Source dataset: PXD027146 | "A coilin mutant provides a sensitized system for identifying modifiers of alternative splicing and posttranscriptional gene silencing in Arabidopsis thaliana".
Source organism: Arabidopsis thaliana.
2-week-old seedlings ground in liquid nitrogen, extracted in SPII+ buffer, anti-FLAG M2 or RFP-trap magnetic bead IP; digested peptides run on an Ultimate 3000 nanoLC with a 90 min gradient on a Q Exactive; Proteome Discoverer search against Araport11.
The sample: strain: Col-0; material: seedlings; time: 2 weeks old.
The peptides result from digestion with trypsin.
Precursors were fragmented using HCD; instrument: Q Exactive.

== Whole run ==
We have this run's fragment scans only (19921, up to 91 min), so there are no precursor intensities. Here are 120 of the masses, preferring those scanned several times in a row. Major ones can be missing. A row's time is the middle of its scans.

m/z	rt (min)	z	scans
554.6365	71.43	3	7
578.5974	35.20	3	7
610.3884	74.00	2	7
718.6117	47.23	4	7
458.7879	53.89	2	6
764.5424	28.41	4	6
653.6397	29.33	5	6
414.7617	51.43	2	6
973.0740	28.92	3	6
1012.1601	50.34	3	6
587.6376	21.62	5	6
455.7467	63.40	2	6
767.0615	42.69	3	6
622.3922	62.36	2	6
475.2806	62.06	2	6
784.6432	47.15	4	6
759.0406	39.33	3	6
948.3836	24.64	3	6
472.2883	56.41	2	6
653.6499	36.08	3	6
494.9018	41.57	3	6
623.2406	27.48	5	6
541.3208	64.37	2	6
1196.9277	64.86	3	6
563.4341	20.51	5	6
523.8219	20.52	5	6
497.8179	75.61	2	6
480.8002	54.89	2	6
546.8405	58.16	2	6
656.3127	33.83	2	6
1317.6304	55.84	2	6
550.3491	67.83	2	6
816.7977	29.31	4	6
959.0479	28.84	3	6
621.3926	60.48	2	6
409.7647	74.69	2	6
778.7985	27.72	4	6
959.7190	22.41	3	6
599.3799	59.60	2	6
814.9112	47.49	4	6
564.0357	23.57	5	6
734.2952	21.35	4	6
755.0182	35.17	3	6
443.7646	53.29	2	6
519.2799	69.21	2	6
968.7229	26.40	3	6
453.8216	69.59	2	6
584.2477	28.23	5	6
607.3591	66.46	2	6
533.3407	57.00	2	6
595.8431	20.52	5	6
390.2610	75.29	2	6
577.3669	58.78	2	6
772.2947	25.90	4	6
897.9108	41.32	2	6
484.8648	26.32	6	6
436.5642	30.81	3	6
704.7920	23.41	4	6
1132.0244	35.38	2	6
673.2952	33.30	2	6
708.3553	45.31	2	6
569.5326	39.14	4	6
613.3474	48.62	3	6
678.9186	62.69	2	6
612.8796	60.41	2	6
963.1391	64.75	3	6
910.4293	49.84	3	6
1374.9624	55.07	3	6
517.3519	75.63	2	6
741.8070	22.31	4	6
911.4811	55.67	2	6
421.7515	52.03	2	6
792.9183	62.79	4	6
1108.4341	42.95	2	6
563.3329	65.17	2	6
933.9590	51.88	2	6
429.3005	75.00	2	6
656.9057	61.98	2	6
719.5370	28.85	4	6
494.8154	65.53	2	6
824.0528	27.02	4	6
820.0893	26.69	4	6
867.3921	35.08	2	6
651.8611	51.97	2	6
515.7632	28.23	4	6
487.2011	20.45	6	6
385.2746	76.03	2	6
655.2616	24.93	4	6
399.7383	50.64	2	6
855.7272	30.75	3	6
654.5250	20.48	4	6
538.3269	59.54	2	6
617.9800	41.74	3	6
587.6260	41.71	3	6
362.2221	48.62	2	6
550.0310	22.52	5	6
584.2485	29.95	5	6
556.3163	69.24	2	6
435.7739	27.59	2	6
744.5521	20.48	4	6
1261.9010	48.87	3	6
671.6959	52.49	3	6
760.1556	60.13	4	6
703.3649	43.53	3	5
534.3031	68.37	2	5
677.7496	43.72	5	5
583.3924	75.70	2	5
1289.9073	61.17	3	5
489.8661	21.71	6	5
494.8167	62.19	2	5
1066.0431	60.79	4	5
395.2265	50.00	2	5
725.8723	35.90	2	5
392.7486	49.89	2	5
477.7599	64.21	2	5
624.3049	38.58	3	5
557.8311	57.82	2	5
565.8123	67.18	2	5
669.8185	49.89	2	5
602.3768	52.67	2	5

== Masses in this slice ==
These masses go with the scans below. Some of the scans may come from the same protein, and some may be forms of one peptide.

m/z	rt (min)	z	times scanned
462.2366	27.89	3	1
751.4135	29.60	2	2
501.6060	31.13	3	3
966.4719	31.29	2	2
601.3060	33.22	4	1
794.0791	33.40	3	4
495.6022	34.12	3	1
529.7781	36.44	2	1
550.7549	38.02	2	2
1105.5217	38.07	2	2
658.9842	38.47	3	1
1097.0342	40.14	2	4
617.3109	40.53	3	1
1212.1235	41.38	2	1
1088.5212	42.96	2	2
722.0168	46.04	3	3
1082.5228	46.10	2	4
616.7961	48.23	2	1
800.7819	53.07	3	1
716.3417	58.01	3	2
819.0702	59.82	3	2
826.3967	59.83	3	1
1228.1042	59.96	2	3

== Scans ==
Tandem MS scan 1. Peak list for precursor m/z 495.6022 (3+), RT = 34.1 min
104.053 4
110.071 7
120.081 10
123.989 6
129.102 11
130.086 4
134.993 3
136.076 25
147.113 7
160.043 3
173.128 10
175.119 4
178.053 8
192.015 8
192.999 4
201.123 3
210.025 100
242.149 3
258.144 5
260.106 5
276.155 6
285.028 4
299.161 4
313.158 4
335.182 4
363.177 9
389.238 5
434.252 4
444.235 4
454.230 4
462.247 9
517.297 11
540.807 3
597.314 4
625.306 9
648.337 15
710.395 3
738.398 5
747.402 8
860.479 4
Hits:
* KN[Ammonia-loss]HVYLVMGAIEK (more likely than not)
Source protein: Nitrilase 1 (NIT1, P32961), if the peptide is right
Matched peaks:
  147.113 y_1
  276.155 y_2
  389.238 y_3
  517.297 y_5
  648.337 y_6
  747.402 y_7
  860.479 y_8
  363.177 b_3
  462.247 b_4
  625.306 b_5
  313.158 b_5(2+)
  738.398 b_6
  129.102 y_1-18
  130.086 y_1-17
  258.144 y_2-18
  444.235 b_4-18
  335.182 a_3
  434.252 a_4
  597.314 a_5
  710.395 a_6
  242.149 int(GAI)
  260.106 int(MGA)
  104.053 immonium M
  110.071 immonium H
  136.076 immonium Y

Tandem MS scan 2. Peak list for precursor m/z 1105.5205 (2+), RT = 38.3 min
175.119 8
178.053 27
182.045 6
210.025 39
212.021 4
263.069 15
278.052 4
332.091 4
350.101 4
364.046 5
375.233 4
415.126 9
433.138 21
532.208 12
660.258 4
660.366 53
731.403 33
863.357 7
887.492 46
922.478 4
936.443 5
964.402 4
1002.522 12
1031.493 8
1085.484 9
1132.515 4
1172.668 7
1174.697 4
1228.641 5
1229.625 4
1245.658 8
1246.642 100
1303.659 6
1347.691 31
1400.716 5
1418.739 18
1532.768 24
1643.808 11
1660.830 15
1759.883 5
Hits:
* DM[Oxidation]STVQNATPFN[Deamidated]GVAPSTTVR (almost certain)
Source protein: Nitrilase 1 (NIT1, P32961)
Matched peaks:
  175.119 y_1
  375.233 y_3
  660.366 y_6
  731.403 y_7
  887.492 y_9
  1002.522 y_10
  1246.642 y_12
  1347.691 y_13
  1532.768 y_15
  1660.830 y_16
  1759.883 y_17
  263.069 b_2
  350.101 b_3
  863.357 b_8
  964.402 b_9
  1228.641 y_12-18
  1229.625 y_12-17
  1400.716 y_14-18
  1643.808 y_16-17
  332.091 b_3-18
  433.138 b_4-18
  532.208 b_5-18

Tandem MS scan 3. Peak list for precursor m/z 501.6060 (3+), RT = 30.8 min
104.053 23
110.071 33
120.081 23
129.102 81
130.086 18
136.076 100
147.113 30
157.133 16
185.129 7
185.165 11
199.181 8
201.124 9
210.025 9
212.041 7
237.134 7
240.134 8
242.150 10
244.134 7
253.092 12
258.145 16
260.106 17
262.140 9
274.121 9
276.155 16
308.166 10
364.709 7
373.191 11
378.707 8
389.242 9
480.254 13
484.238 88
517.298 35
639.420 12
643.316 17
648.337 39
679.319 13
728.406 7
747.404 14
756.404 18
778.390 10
Hits:
* KN[Deamidated]HVYLVMGAIEK (highly likely)
Source protein: Nitrilase 1 (NIT1, P32961)
Matched peaks:
  147.113 y_1
  276.155 y_2
  389.242 y_3
  517.298 y_5
  648.337 y_6
  747.404 y_7
  480.254 b_4
  643.316 b_5
  756.404 b_6
  378.707 b_6(2+)
  129.102 y_1-18
  130.086 y_1-17
  258.145 y_2-18
  728.406 a_6
  157.133 int(AI-28)
  185.129 int(AI)
  237.134 int(HV)
  242.150 int(GAI)
  253.092 int(N[Deamidated]H)
  260.106 int(MGA)
  373.191 int(MGAI)
  104.053 immonium M
  110.071 immonium H
  136.076 immonium Y

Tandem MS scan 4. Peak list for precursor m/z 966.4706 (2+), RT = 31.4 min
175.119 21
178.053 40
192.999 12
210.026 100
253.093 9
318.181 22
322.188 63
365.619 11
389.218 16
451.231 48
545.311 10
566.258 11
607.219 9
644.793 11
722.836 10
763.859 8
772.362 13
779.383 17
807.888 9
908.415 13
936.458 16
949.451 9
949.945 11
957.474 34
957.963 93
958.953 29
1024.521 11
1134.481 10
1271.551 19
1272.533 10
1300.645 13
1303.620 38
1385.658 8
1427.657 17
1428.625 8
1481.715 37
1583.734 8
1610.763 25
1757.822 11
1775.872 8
Hits:
* FGLAVGVHNEEGRDEFR (almost certain)
Source protein: Nitrilase 1 (NIT1, P32961) (or a close relative)
Matched peaks:
  175.119 y_1
  322.188 y_2
  451.231 y_3
  566.258 y_4
  779.383 y_6
  908.415 y_7
  644.793 y_10(2+)
  722.836 y_12(2+)
  772.362 y_13(2+)
  807.888 y_14(2+)
  318.181 b_3
  389.218 b_4
  545.311 b_6
  1024.521 b_10
  1481.715 b_14
  1610.763 b_15
  1757.822 b_16
  1134.481 y_9-17
  1271.551 y_10-17
  763.859 y_13-17(2+)
  957.474 p-18(2+)
  957.963 p-17(2+)

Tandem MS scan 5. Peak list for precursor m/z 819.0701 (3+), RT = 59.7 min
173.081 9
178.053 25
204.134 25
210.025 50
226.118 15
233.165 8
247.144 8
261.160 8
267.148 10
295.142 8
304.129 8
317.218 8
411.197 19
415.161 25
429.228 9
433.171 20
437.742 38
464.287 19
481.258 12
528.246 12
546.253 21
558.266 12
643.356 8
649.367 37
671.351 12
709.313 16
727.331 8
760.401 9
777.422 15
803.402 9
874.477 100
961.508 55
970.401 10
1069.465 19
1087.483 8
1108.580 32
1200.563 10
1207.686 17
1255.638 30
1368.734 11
Hits:
* EGYTLYC[Carbamidomethyl]TVLFFSPQGQFLGK (almost certain)
Source protein: Nitrilase 1 (NIT1, P32961)
Matched peaks:
  204.134 y_2
  317.218 y_3
  464.287 y_4
  649.367 y_6
  777.422 y_7
  874.477 y_8
  437.742 y_8(2+)
  961.508 y_9
  481.258 y_9(2+)
  1108.580 y_10
  1255.638 y_11
  1368.734 y_12
  727.331 b_6
  1087.483 b_9
  1200.563 b_10
  760.401 y_7-17
  429.228 y_8-17(2+)
  433.171 b_4-18
  546.253 b_5-18
  709.313 b_6-18
  970.401 b_8-18
  1069.465 b_9-18
  226.118 int(PQ)
  233.165 int(LF-28)
  261.160 int(LF)
  267.148 int(FF-28)
  295.142 int(FF)
  411.197 int(PQGQ)
  558.266 int(PQGQF)
  671.351 int(PQGQFL)

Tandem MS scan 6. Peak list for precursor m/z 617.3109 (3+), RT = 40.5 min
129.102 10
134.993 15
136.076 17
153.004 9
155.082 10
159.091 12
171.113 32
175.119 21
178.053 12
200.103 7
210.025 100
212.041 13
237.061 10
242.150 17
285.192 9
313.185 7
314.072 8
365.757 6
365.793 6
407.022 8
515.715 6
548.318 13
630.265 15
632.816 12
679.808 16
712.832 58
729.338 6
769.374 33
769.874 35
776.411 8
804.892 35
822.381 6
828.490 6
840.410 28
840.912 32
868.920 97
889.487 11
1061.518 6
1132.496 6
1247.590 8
Hits:
* LGAAIC[Carbamidomethyl]WENRMPLYR (about even)
* IGAAIC[Carbamidomethyl]WENRMPLYR (about even)
Source protein: Nitrilase 1 (NIT1, P32961) (or a close relative)
Matched peaks for the first candidate:
  175.119 y_1
  548.318 y_4
  632.816 y_9(2+)
  712.832 y_10(2+)
  769.374 y_11(2+)
  804.892 y_12(2+)
  840.410 y_13(2+)
  868.920 y_14(2+)
  171.113 b_2
  242.150 b_3
  313.185 b_4
  1061.518 y_8-17
  1247.590 y_9-17
  285.192 a_4
  200.103 int(GAA)
  136.076 immonium Y
  159.091 immonium W
  769.874 y_11(2+) M+1
  840.912 y_13(2+) M+1

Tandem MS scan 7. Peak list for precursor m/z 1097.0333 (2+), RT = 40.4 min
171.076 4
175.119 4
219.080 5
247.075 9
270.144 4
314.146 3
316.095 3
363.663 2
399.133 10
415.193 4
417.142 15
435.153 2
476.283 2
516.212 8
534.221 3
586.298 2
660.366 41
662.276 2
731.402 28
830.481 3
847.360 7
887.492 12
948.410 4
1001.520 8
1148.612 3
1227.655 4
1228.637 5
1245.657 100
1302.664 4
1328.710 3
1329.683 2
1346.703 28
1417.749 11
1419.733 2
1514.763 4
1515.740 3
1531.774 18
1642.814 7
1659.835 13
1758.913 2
Compared with scan 2, this peptide measures about 16.97 Da lighter. Recurring here: that scan's y_1, y_6, y_7 and y_9.
Hits:
* DMSTVQNATPFNGVAPSTTVR (almost certain)
Source protein: Nitrilase 1 (NIT1, P32961)
Matched peaks:
  175.119 y_1
  476.283 y_4
  660.366 y_6
  731.402 y_7
  830.481 y_8
  887.492 y_9
  1148.612 y_11
  1245.657 y_12
  1346.703 y_13
  1417.749 y_14
  1531.774 y_15
  1659.835 y_16
  1758.913 y_17
  247.075 b_2
  435.153 b_4
  534.221 b_5
  662.276 b_6
  847.360 b_8
  948.410 b_9
  1227.655 y_12-18
  1228.637 y_12-17
  1329.683 y_13-17
  1514.763 y_15-17
  1642.814 y_16-17
  316.095 b_3-18
  417.142 b_4-18
  516.212 b_5-18
  219.080 a_2
  270.144 int(ATP)
  314.146 int(QNA)
  415.193 int(QNAT)
  586.298 int(PFNGVA)

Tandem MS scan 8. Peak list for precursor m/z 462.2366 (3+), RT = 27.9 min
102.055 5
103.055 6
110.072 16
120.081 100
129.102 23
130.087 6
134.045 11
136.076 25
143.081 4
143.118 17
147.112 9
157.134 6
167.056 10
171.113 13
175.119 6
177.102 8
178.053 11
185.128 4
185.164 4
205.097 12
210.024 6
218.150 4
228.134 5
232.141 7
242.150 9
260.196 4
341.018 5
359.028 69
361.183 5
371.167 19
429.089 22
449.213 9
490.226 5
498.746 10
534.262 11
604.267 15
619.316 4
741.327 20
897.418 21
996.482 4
Against scan 4, this peptide measures about 547.24 Da lighter. Recurring here: scan 4's y_1. Shifted by that mass, divided by the ion's charge: scan 4's y_6 to 232.141 (y_2 here), y_7 to 361.183 (y_3 here), y_10(2+) to 371.167 (y_6(2+) here), y_12(2+) to 449.213 (y_8(2+) here), y_13(2+) to 498.746 (y_9(2+) here).
Hits:
* FGLAVGVHNEEGR (almost certain)
Source protein: Nitrilase 1 (NIT1, P32961) (or a close relative)
Matched peaks:
  175.119 y_1
  232.141 y_2
  361.183 y_3
  490.226 y_4
  604.267 y_5
  741.327 y_6
  371.167 y_6(2+)
  897.418 y_8
  449.213 y_8(2+)
  996.482 y_9
  498.746 y_9(2+)
  534.262 y_10(2+)
  619.316 y_12(2+)
  205.097 b_2
  177.102 a_2
  143.118 int(GL-28)
  157.134 int(LA-28)
  171.113 int(GL)
  185.128 int(LA)
  228.134 int(AVG)
  242.150 int(GLA)
  102.055 immonium E
  110.072 immonium H
  120.081 immonium F

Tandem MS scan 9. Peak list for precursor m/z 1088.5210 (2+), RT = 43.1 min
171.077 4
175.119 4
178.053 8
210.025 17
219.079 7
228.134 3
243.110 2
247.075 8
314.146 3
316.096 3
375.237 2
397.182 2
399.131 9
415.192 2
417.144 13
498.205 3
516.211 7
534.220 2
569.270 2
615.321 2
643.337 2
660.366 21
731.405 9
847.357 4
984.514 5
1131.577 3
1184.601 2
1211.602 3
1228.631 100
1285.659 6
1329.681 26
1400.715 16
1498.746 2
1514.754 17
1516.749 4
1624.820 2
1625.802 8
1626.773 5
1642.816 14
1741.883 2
Compared with scan 7, the neutral mass is about 17.02 Da lighter. Recurring here: that scan's b_2, b_5, b_8, y_1, y_6 and y_7. Moved by the same mass: scan 7's y_11 to 1131.577, y_12 to 1228.631, y_13 to 1329.681, y_14 to 1400.715, y_15 to 1514.754.
Hits:
* DMSTVQNATPFN[Ammonia-loss]GVAPSTTVR (more likely than not)
Source protein: Nitrilase 1 (NIT1, P32961), if the peptide is right
Matched peaks:
  175.119 y_1
  375.237 y_3
  660.366 y_6
  731.405 y_7
  984.514 y_10
  1131.577 y_11
  1228.631 y_12
  1329.681 y_13
  1400.715 y_14
  1514.754 y_15
  1642.816 y_16
  1741.883 y_17
  247.075 b_2
  534.220 b_5
  847.357 b_8
  643.337 y_6-17
  1211.602 y_12-17
  1624.820 y_16-18
  1625.802 y_16-17
  316.096 b_3-18
  417.144 b_4-18
  516.211 b_5-18
  219.079 a_2
  228.134 int(VQ)
  243.110 int(QN)
  314.146 int(QNA)
  415.192 int(QNAT)
  569.270 int(PFN[Ammonia-loss]GVA)

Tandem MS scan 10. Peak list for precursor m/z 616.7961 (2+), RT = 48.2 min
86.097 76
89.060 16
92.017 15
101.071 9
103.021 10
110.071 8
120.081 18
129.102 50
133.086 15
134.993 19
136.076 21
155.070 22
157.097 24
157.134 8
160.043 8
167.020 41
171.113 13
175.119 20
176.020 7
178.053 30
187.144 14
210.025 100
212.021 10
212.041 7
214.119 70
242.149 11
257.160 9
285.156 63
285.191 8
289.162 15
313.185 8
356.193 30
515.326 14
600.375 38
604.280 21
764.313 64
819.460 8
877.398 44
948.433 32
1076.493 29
Hits:
* [Carbamyl]-LGAAIC[Carbamidomethyl]WENR (about even)
* [Carbamyl]-IGAAIC[Carbamidomethyl]WENR (about even)
Source protein: Nitrilase 1 (NIT1, P32961) (or a close relative)
Matched peaks for the first candidate:
  175.119 y_1
  289.162 y_2
  604.280 y_4
  764.313 y_5
  877.398 y_6
  948.433 y_7
  1076.493 y_9
  157.097 b_1
  214.119 b_2
  285.156 b_3
  356.193 b_4
  129.102 a_1
  257.160 a_3
  313.185 int(GAAI)
  86.097 immonium L/I

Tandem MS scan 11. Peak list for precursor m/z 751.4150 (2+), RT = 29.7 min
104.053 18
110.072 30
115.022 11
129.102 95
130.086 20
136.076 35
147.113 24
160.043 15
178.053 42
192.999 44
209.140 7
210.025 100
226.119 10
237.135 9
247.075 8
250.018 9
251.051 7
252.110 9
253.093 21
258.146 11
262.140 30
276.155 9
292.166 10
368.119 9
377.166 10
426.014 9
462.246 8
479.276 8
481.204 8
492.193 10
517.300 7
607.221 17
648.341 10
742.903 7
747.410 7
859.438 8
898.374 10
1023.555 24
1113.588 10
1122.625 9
Against scan 3, the neutral mass is about 0.98 Da lighter. Recurring here: scan 3's y_1, y_2, y_5, y_6 and y_7. Shifted by that mass: that scan's b_4 to 479.276.
Hits:
* KNHVYLVMGAIEK (almost certain)
Source protein: Nitrilase 1 (NIT1, P32961)
Matched peaks:
  147.113 y_1
  276.155 y_2
  517.300 y_5
  648.341 y_6
  747.410 y_7
  1023.555 y_9
  1122.625 y_10
  479.276 b_4
  1113.588 b_10
  129.102 y_1-18
  130.086 y_1-17
  258.146 y_2-18
  226.119 b_2-17
  462.246 b_4-17
  742.903 p-17(2+)
  104.053 immonium M
  110.072 immonium H
  136.076 immonium Y

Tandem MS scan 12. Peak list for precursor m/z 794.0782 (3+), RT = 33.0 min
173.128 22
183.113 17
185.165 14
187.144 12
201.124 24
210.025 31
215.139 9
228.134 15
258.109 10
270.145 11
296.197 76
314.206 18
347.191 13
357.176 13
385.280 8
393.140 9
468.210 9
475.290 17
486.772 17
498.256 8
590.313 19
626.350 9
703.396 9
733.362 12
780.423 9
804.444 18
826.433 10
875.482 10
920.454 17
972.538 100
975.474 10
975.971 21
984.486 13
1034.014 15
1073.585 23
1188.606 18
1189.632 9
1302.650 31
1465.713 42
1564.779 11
Hits:
* VTIVQSSTVYNDTPATIDKAEK (about even)
* VTIVQSSTVYNDTPATLDKAEK (about even)
Source protein: Nitrilase 1 (NIT1, P32961) (or a close relative)
Matched peaks for the first candidate:
  347.191 y_3
  475.290 y_4
  590.313 y_5
  703.396 y_6
  804.444 y_7
  875.482 y_8
  972.538 y_9
  486.772 y_9(2+)
  1073.585 y_10
  1188.606 y_11
  1302.650 y_12
  1465.713 y_13
  733.362 y_13(2+)
  1564.779 y_14
  920.454 y_17(2+)
  984.486 y_18(2+)
  1034.014 y_19(2+)
  201.124 b_2
  314.206 b_3
  975.474 y_18-18(2+)
  975.971 y_18-17(2+)
  183.113 b_2-18
  296.197 b_3-18
  173.128 a_2
  187.144 int(TI-28)
  215.139 int(TI)
  228.134 int(VQ)
  270.145 int(TPA)
  393.140 int(YND)
  498.256 int(PATID)
  626.350 int(PATIDK)

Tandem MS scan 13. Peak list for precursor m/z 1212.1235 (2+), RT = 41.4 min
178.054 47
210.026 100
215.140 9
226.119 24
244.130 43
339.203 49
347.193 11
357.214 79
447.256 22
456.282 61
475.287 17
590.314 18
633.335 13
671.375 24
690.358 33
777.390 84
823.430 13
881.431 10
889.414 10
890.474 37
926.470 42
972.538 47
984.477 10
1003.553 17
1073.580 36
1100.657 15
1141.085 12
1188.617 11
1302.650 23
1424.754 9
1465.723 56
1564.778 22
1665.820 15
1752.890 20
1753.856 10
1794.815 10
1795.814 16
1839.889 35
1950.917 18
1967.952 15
Hits:
* [Carbamyl]-VTIVQSSTVYNDTPATIDKAEK (about even)
* [Carbamyl]-VTIVQSSTVYNDTPATLDKAEK (about even)
Source protein: Nitrilase 1 (NIT1, P32961) (or a close relative)
Matched peaks for the first candidate:
  347.193 y_3
  475.287 y_4
  590.314 y_5
  972.538 y_9
  1073.580 y_10
  1188.617 y_11
  1302.650 y_12
  1465.723 y_13
  1564.778 y_14
  1665.820 y_15
  1752.890 y_16
  1839.889 y_17
  1967.952 y_18
  984.477 y_18(2+)
  1141.085 y_21(2+)
  244.130 b_2
  357.214 b_3
  456.282 b_4
  671.375 b_6
  1950.917 y_18-17
  226.119 b_2-18
  339.203 b_3-18
  215.140 int(TI)

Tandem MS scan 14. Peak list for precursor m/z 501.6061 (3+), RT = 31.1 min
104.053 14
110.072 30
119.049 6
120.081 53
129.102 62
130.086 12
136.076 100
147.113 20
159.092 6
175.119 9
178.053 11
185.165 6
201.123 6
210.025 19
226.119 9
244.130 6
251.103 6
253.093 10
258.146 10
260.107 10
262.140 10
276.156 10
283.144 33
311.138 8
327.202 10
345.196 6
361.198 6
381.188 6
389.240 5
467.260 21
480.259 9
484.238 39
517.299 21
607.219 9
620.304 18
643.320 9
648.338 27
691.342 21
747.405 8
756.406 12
Same precursor as scan 3 and at about the same time. Recurring here: that scan's b_5, b_6, y_1, y_2, y_3, y_5, y_6 and y_7.
Hits:
* KN[Deamidated]HVYLVMGAIEK (almost certain)
Source protein: Nitrilase 1 (NIT1, P32961)
Matched peaks:
  147.113 y_1
  276.156 y_2
  389.240 y_3
  517.299 y_5
  648.338 y_6
  747.405 y_7
  244.130 b_2
  381.188 b_3
  480.259 b_4
  643.320 b_5
  756.406 b_6
  129.102 y_1-18
  130.086 y_1-17
  258.146 y_2-18
  226.119 b_2-18
  253.093 int(N[Deamidated]H)
  260.107 int(MGA)
  104.053 immonium M
  110.072 immonium H
  136.076 immonium Y

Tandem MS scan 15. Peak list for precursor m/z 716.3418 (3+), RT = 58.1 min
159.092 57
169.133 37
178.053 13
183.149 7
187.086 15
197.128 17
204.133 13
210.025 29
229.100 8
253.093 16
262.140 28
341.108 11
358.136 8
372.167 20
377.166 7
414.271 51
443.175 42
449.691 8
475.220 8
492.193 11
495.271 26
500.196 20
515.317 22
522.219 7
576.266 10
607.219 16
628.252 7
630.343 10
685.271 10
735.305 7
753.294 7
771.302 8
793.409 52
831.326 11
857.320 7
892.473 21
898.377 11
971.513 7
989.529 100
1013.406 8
Hits:
* C[Pyro-carbamidomethyl]IWGQGDGSTIPVYDTPIGK (more likely than not)
Source protein: Nitrilase 1 (NIT1, P32961) (or a close relative), if the peptide is right
Matched peaks:
  204.133 y_2
  414.271 y_4
  515.317 y_5
  630.343 y_6
  793.409 y_7
  892.473 y_8
  989.529 y_9
  495.271 y_9(2+)
  443.175 b_3
  500.196 b_4
  628.252 b_5
  685.271 b_6
  857.320 b_8
  971.513 y_9-18
  229.100 a_2
  169.133 int(PV-28)
  197.128 int(PV)
  358.136 int(GQGD)
  372.167 int(WGQ)
  475.220 int(PVYD)
  576.266 int(PVYDT)
  159.092 immonium W

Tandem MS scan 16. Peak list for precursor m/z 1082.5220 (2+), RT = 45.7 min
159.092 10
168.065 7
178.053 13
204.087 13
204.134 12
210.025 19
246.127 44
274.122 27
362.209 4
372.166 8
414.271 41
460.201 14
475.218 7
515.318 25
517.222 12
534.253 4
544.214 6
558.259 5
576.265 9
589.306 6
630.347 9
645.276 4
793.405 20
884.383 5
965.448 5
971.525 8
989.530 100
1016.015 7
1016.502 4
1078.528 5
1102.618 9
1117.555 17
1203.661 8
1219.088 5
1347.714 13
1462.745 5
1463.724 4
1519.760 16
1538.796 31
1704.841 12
Hits:
* C[Carbamidomethyl]IWGQGDGSTIPVYDTPIGK (almost certain)
Source protein: Nitrilase 1 (NIT1, P32961) (or a close relative)
Matched peaks:
  204.134 y_2
  414.271 y_4
  515.318 y_5
  630.347 y_6
  793.405 y_7
  989.530 y_9
  1102.618 y_10
  1203.661 y_11
  1347.714 y_13
  1462.745 y_14
  1519.760 y_15
  1704.841 y_17
  274.122 b_2
  460.201 b_3
  517.222 b_4
  645.276 b_5
  971.525 y_9-18
  246.127 a_2
  372.166 int(WGQ)
  475.218 int(PVYD)
  576.265 int(PVYDT)
  159.092 immonium W

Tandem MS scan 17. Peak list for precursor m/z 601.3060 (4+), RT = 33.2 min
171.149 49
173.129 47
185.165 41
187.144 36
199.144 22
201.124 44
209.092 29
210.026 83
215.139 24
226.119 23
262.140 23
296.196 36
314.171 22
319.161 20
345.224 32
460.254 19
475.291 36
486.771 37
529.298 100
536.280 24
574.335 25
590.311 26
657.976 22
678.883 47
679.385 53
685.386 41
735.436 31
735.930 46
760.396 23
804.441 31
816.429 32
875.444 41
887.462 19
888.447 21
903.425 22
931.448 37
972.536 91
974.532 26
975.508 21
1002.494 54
Hits:
* VTIVQSSTVYNDTPATIDKAEK plus a sodium ion in place of a proton (+21.982 Da), site not determined (less likely)
* VTIVQSSTVYNDTPATLDKAEK plus a sodium ion in place of a proton (+21.982 Da), site not determined (less likely)
Source protein: Nitrilase 1 (NIT1, P32961) (or a close relative), if the peptide is right
Matched peaks for the first candidate:
  475.291 y_4
  590.311 y_5
  804.441 y_7
  972.536 y_9
  486.771 y_9(2+)
  931.448 y_17(2+)
  201.124 b_2
  685.386 y_6-18
  296.196 b_3-18
  173.129 a_2

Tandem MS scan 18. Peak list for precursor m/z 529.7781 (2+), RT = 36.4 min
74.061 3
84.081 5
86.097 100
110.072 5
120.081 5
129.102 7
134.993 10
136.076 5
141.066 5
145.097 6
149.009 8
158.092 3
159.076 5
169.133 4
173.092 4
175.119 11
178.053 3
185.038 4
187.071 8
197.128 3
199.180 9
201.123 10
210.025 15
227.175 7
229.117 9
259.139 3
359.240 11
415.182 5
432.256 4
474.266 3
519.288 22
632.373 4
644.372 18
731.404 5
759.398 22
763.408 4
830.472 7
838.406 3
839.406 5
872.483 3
Hits:
* ADLDLGDIAR (about even)
* ADIDLGDIAR (about even)
Source protein: Nitrilase 1 (NIT1, P32961) (or a close relative)
Matched peaks for the first candidate:
  175.119 y_1
  359.240 y_3
  474.266 y_4
  644.372 y_6
  759.398 y_7
  872.483 y_8
  187.071 b_2
  415.182 b_4
  158.092 y_1-17
  159.076 a_2
  201.123 int(DL-28)
  229.117 int(DL)
  86.097 immonium L/I

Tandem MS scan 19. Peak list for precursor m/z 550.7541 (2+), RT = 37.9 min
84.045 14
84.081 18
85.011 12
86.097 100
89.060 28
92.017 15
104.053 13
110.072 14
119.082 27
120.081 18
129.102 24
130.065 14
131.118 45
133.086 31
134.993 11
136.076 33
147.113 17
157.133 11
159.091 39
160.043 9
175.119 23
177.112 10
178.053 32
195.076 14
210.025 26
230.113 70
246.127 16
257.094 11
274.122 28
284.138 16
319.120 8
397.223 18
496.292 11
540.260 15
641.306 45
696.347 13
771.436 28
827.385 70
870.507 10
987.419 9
Hits:
* LC[Carbamidomethyl]WTAMYR (almost certain)
Source protein: Large ribosomal subunit protein eL24z (RPL24A, Q42347)
Matched peaks:
  175.119 y_1
  540.260 y_4
  641.306 y_5
  827.385 y_6
  987.419 y_7
  274.122 b_2
  246.127 a_2
  86.097 immonium L/I
  104.053 immonium M
  136.076 immonium Y
  159.091 immonium W

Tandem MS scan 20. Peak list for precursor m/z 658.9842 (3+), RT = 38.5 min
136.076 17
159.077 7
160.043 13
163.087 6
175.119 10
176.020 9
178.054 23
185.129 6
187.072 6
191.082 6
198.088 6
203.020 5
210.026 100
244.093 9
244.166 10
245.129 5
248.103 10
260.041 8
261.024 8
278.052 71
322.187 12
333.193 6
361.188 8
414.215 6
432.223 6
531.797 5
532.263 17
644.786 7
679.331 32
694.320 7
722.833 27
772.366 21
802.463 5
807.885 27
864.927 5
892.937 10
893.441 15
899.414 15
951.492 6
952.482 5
Compared with scan 4, this peptide measures about 43.00 Da heavier. The peaks in common include scan 4's y_1, y_2, y_10(2+), y_12(2+), y_13(2+) and y_14(2+). Moved by the same mass: that scan's b_3 to 361.188, b_4 to 432.223.
Hits:
* [Carbamyl]-FGLAVGVHNEEGRDEFR (highly likely)
Source protein: Nitrilase 1 (NIT1, P32961) (or a close relative)
Matched peaks:
  175.119 y_1
  322.187 y_2
  644.786 y_10(2+)
  694.320 y_11(2+)
  722.833 y_12(2+)
  772.366 y_13(2+)
  807.885 y_14(2+)
  892.937 y_16(2+)
  191.082 b_1
  248.103 b_2
  361.188 b_3
  432.223 b_4
  414.215 b_4-18
  163.087 a_1
  333.193 a_3
  893.441 y_16(2+) M+1

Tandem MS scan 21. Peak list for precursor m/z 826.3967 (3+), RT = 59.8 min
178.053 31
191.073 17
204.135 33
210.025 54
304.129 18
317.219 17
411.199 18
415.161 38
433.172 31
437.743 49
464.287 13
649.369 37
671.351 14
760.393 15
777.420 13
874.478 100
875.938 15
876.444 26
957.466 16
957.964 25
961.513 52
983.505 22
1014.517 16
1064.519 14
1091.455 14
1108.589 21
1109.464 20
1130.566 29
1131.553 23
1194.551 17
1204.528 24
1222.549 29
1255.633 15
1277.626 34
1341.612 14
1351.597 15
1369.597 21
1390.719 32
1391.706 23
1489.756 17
Hits: unidentified

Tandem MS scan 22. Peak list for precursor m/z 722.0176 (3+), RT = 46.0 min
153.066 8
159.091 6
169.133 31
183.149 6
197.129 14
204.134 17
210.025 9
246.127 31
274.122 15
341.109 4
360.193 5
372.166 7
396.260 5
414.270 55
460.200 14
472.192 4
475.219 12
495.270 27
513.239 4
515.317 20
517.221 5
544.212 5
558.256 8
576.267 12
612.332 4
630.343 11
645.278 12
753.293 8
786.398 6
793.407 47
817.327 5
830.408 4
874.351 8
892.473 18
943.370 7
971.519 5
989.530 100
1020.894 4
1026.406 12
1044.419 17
The same neutral mass as scan 16, at another charge and at about the same time. The peaks in common include that scan's b_4, b_5, y_2, y_4, y_5, y_6, y_7 and y_9.
Hits:
* C[Carbamidomethyl]IWGQGDGSTIPVYDTPIGK (almost certain)
Source protein: Nitrilase 1 (NIT1, P32961) (or a close relative)
Matched peaks:
  204.134 y_2
  414.270 y_4
  515.317 y_5
  630.343 y_6
  793.407 y_7
  892.473 y_8
  989.530 y_9
  495.270 y_9(2+)
  274.122 b_2
  460.200 b_3
  517.221 b_4
  645.278 b_5
  817.327 b_7
  874.351 b_8
  396.260 y_4-18
  612.332 y_6-18
  971.519 y_9-18
  943.370 b_9-18
  1044.419 b_10-18
  246.127 a_2
  169.133 int(PV-28)
  197.129 int(PV)
  360.193 int(PVY)
  372.166 int(WGQ)
  475.219 int(PVYD)
  576.267 int(PVYDT)
  159.091 immonium W

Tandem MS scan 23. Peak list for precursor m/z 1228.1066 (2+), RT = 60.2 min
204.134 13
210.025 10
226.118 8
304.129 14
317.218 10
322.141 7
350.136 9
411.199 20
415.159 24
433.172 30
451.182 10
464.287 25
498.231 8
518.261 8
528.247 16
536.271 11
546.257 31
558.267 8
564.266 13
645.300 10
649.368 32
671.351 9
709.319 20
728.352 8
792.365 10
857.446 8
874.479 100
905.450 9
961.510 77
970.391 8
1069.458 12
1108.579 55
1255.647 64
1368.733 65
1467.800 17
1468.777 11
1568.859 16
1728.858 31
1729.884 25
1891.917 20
Same neutral mass as scan 5, in a different charge state. The peaks in common include that scan's y_3, y_4, y_6, y_8, y_9, y_10, y_11 and y_12.
Hits:
* EGYTLYC[Carbamidomethyl]TVLFFSPQGQFLGK (almost certain)
Source protein: Nitrilase 1 (NIT1, P32961)
Matched peaks:
  204.134 y_2
  317.218 y_3
  464.287 y_4
  649.368 y_6
  874.479 y_8
  961.510 y_9
  1108.579 y_10
  1255.647 y_11
  1368.733 y_12
  1467.800 y_13
  1568.859 y_14
  350.136 b_3
  451.182 b_4
  564.266 b_5
  857.446 y_8-17
  433.172 b_4-18
  546.257 b_5-18
  709.319 b_6-18
  970.391 b_8-18
  1069.458 b_9-18
  322.141 a_3
  536.271 a_5
  226.118 int(PQ)
  411.199 int(PQGQ)
  558.267 int(PQGQF)
  671.351 int(PQGQFL)

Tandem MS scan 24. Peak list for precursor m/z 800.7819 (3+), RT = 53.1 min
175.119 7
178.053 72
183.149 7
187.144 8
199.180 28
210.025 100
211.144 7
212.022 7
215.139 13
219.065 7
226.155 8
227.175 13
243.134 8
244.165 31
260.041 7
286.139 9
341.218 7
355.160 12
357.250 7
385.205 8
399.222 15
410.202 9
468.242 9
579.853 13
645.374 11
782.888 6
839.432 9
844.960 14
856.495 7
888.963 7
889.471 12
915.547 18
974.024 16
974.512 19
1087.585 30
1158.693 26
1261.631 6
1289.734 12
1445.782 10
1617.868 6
Hits:
* ILGGIGIVILSTSQGIMTDREAR (highly likely)
Source protein: Small ribosomal subunit protein uS8c (rps8, P56801)
Matched peaks:
  175.119 y_1
  782.888 y_14(2+)
  839.432 y_15(2+)
  888.963 y_16(2+)
  974.024 y_18(2+)
  1087.585 y_21(2+)
  227.175 b_2
  341.218 b_4
  199.180 a_2
  889.471 y_16(2+) M+1

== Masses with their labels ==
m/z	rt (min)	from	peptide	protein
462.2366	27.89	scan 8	FGLAVGVHNEEGR	NIT1 (or a close relative)
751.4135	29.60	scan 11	KNHVYLVMGAIEK	NIT1
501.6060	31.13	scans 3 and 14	KN[Deamidated]HVYLVMGAIEK	NIT1
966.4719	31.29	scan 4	FGLAVGVHNEEGRDEFR	NIT1 (or a close relative)
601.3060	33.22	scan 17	VTIVQSSTVYNDTPATIDKAEK + a sodium ion in place of a proton (+21.982 Da) (site open) (only a guess)	NIT1 (or a close relative), if the peptide is right
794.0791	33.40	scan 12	VTIVQSSTVYNDTPATIDKAEK (I or L uncertain)	NIT1 (or a close relative)
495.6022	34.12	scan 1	KN[Ammonia-loss]HVYLVMGAIEK (uncertain)	NIT1, if the peptide is right
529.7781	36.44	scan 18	ADLDLGDIAR (I or L uncertain)	NIT1 (or a close relative)
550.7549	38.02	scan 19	LC[Carbamidomethyl]WTAMYR	RPL24A
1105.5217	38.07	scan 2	DM[Oxidation]STVQNATPFN[Deamidated]GVAPSTTVR	NIT1
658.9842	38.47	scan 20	[Carbamyl]-FGLAVGVHNEEGRDEFR	NIT1 (or a close relative)
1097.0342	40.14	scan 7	DMSTVQNATPFNGVAPSTTVR	NIT1
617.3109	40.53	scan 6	LGAAIC[Carbamidomethyl]WENRMPLYR (I or L uncertain)	NIT1 (or a close relative)
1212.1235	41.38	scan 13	[Carbamyl]-VTIVQSSTVYNDTPATIDKAEK (I or L uncertain)	NIT1 (or a close relative)
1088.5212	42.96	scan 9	DMSTVQNATPFN[Ammonia-loss]GVAPSTTVR (uncertain)	NIT1, if the peptide is right
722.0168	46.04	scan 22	C[Carbamidomethyl]IWGQGDGSTIPVYDTPIGK	NIT1 (or a close relative)
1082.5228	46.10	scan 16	C[Carbamidomethyl]IWGQGDGSTIPVYDTPIGK	NIT1 (or a close relative)
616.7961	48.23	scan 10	[Carbamyl]-LGAAIC[Carbamidomethyl]WENR (I or L uncertain)	NIT1 (or a close relative)
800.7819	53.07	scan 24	ILGGIGIVILSTSQGIMTDREAR	rps8
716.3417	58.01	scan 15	C[Pyro-carbamidomethyl]IWGQGDGSTIPVYDTPIGK (uncertain)	NIT1 (or a close relative), if the peptide is right
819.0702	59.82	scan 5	EGYTLYC[Carbamidomethyl]TVLFFSPQGQFLGK	NIT1
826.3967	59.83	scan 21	not assigned	-
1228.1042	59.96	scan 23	EGYTLYC[Carbamidomethyl]TVLFFSPQGQFLGK	NIT1

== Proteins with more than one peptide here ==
- Scans 2, 3, 4, 5, 6, 7, 8, 10, 11, 12, 13, 14, 16, 18, 20, 22 and 23: 10 peptides of Nitrilase 1 (NIT1, P32961). These scans cover residues 6-48, 77-93, 116-149, 161-195 and 293-302 of its 346 residues. 7 of the peptides could also come from a close relative. Scans 1, 9, 15 and 17 may belong here too.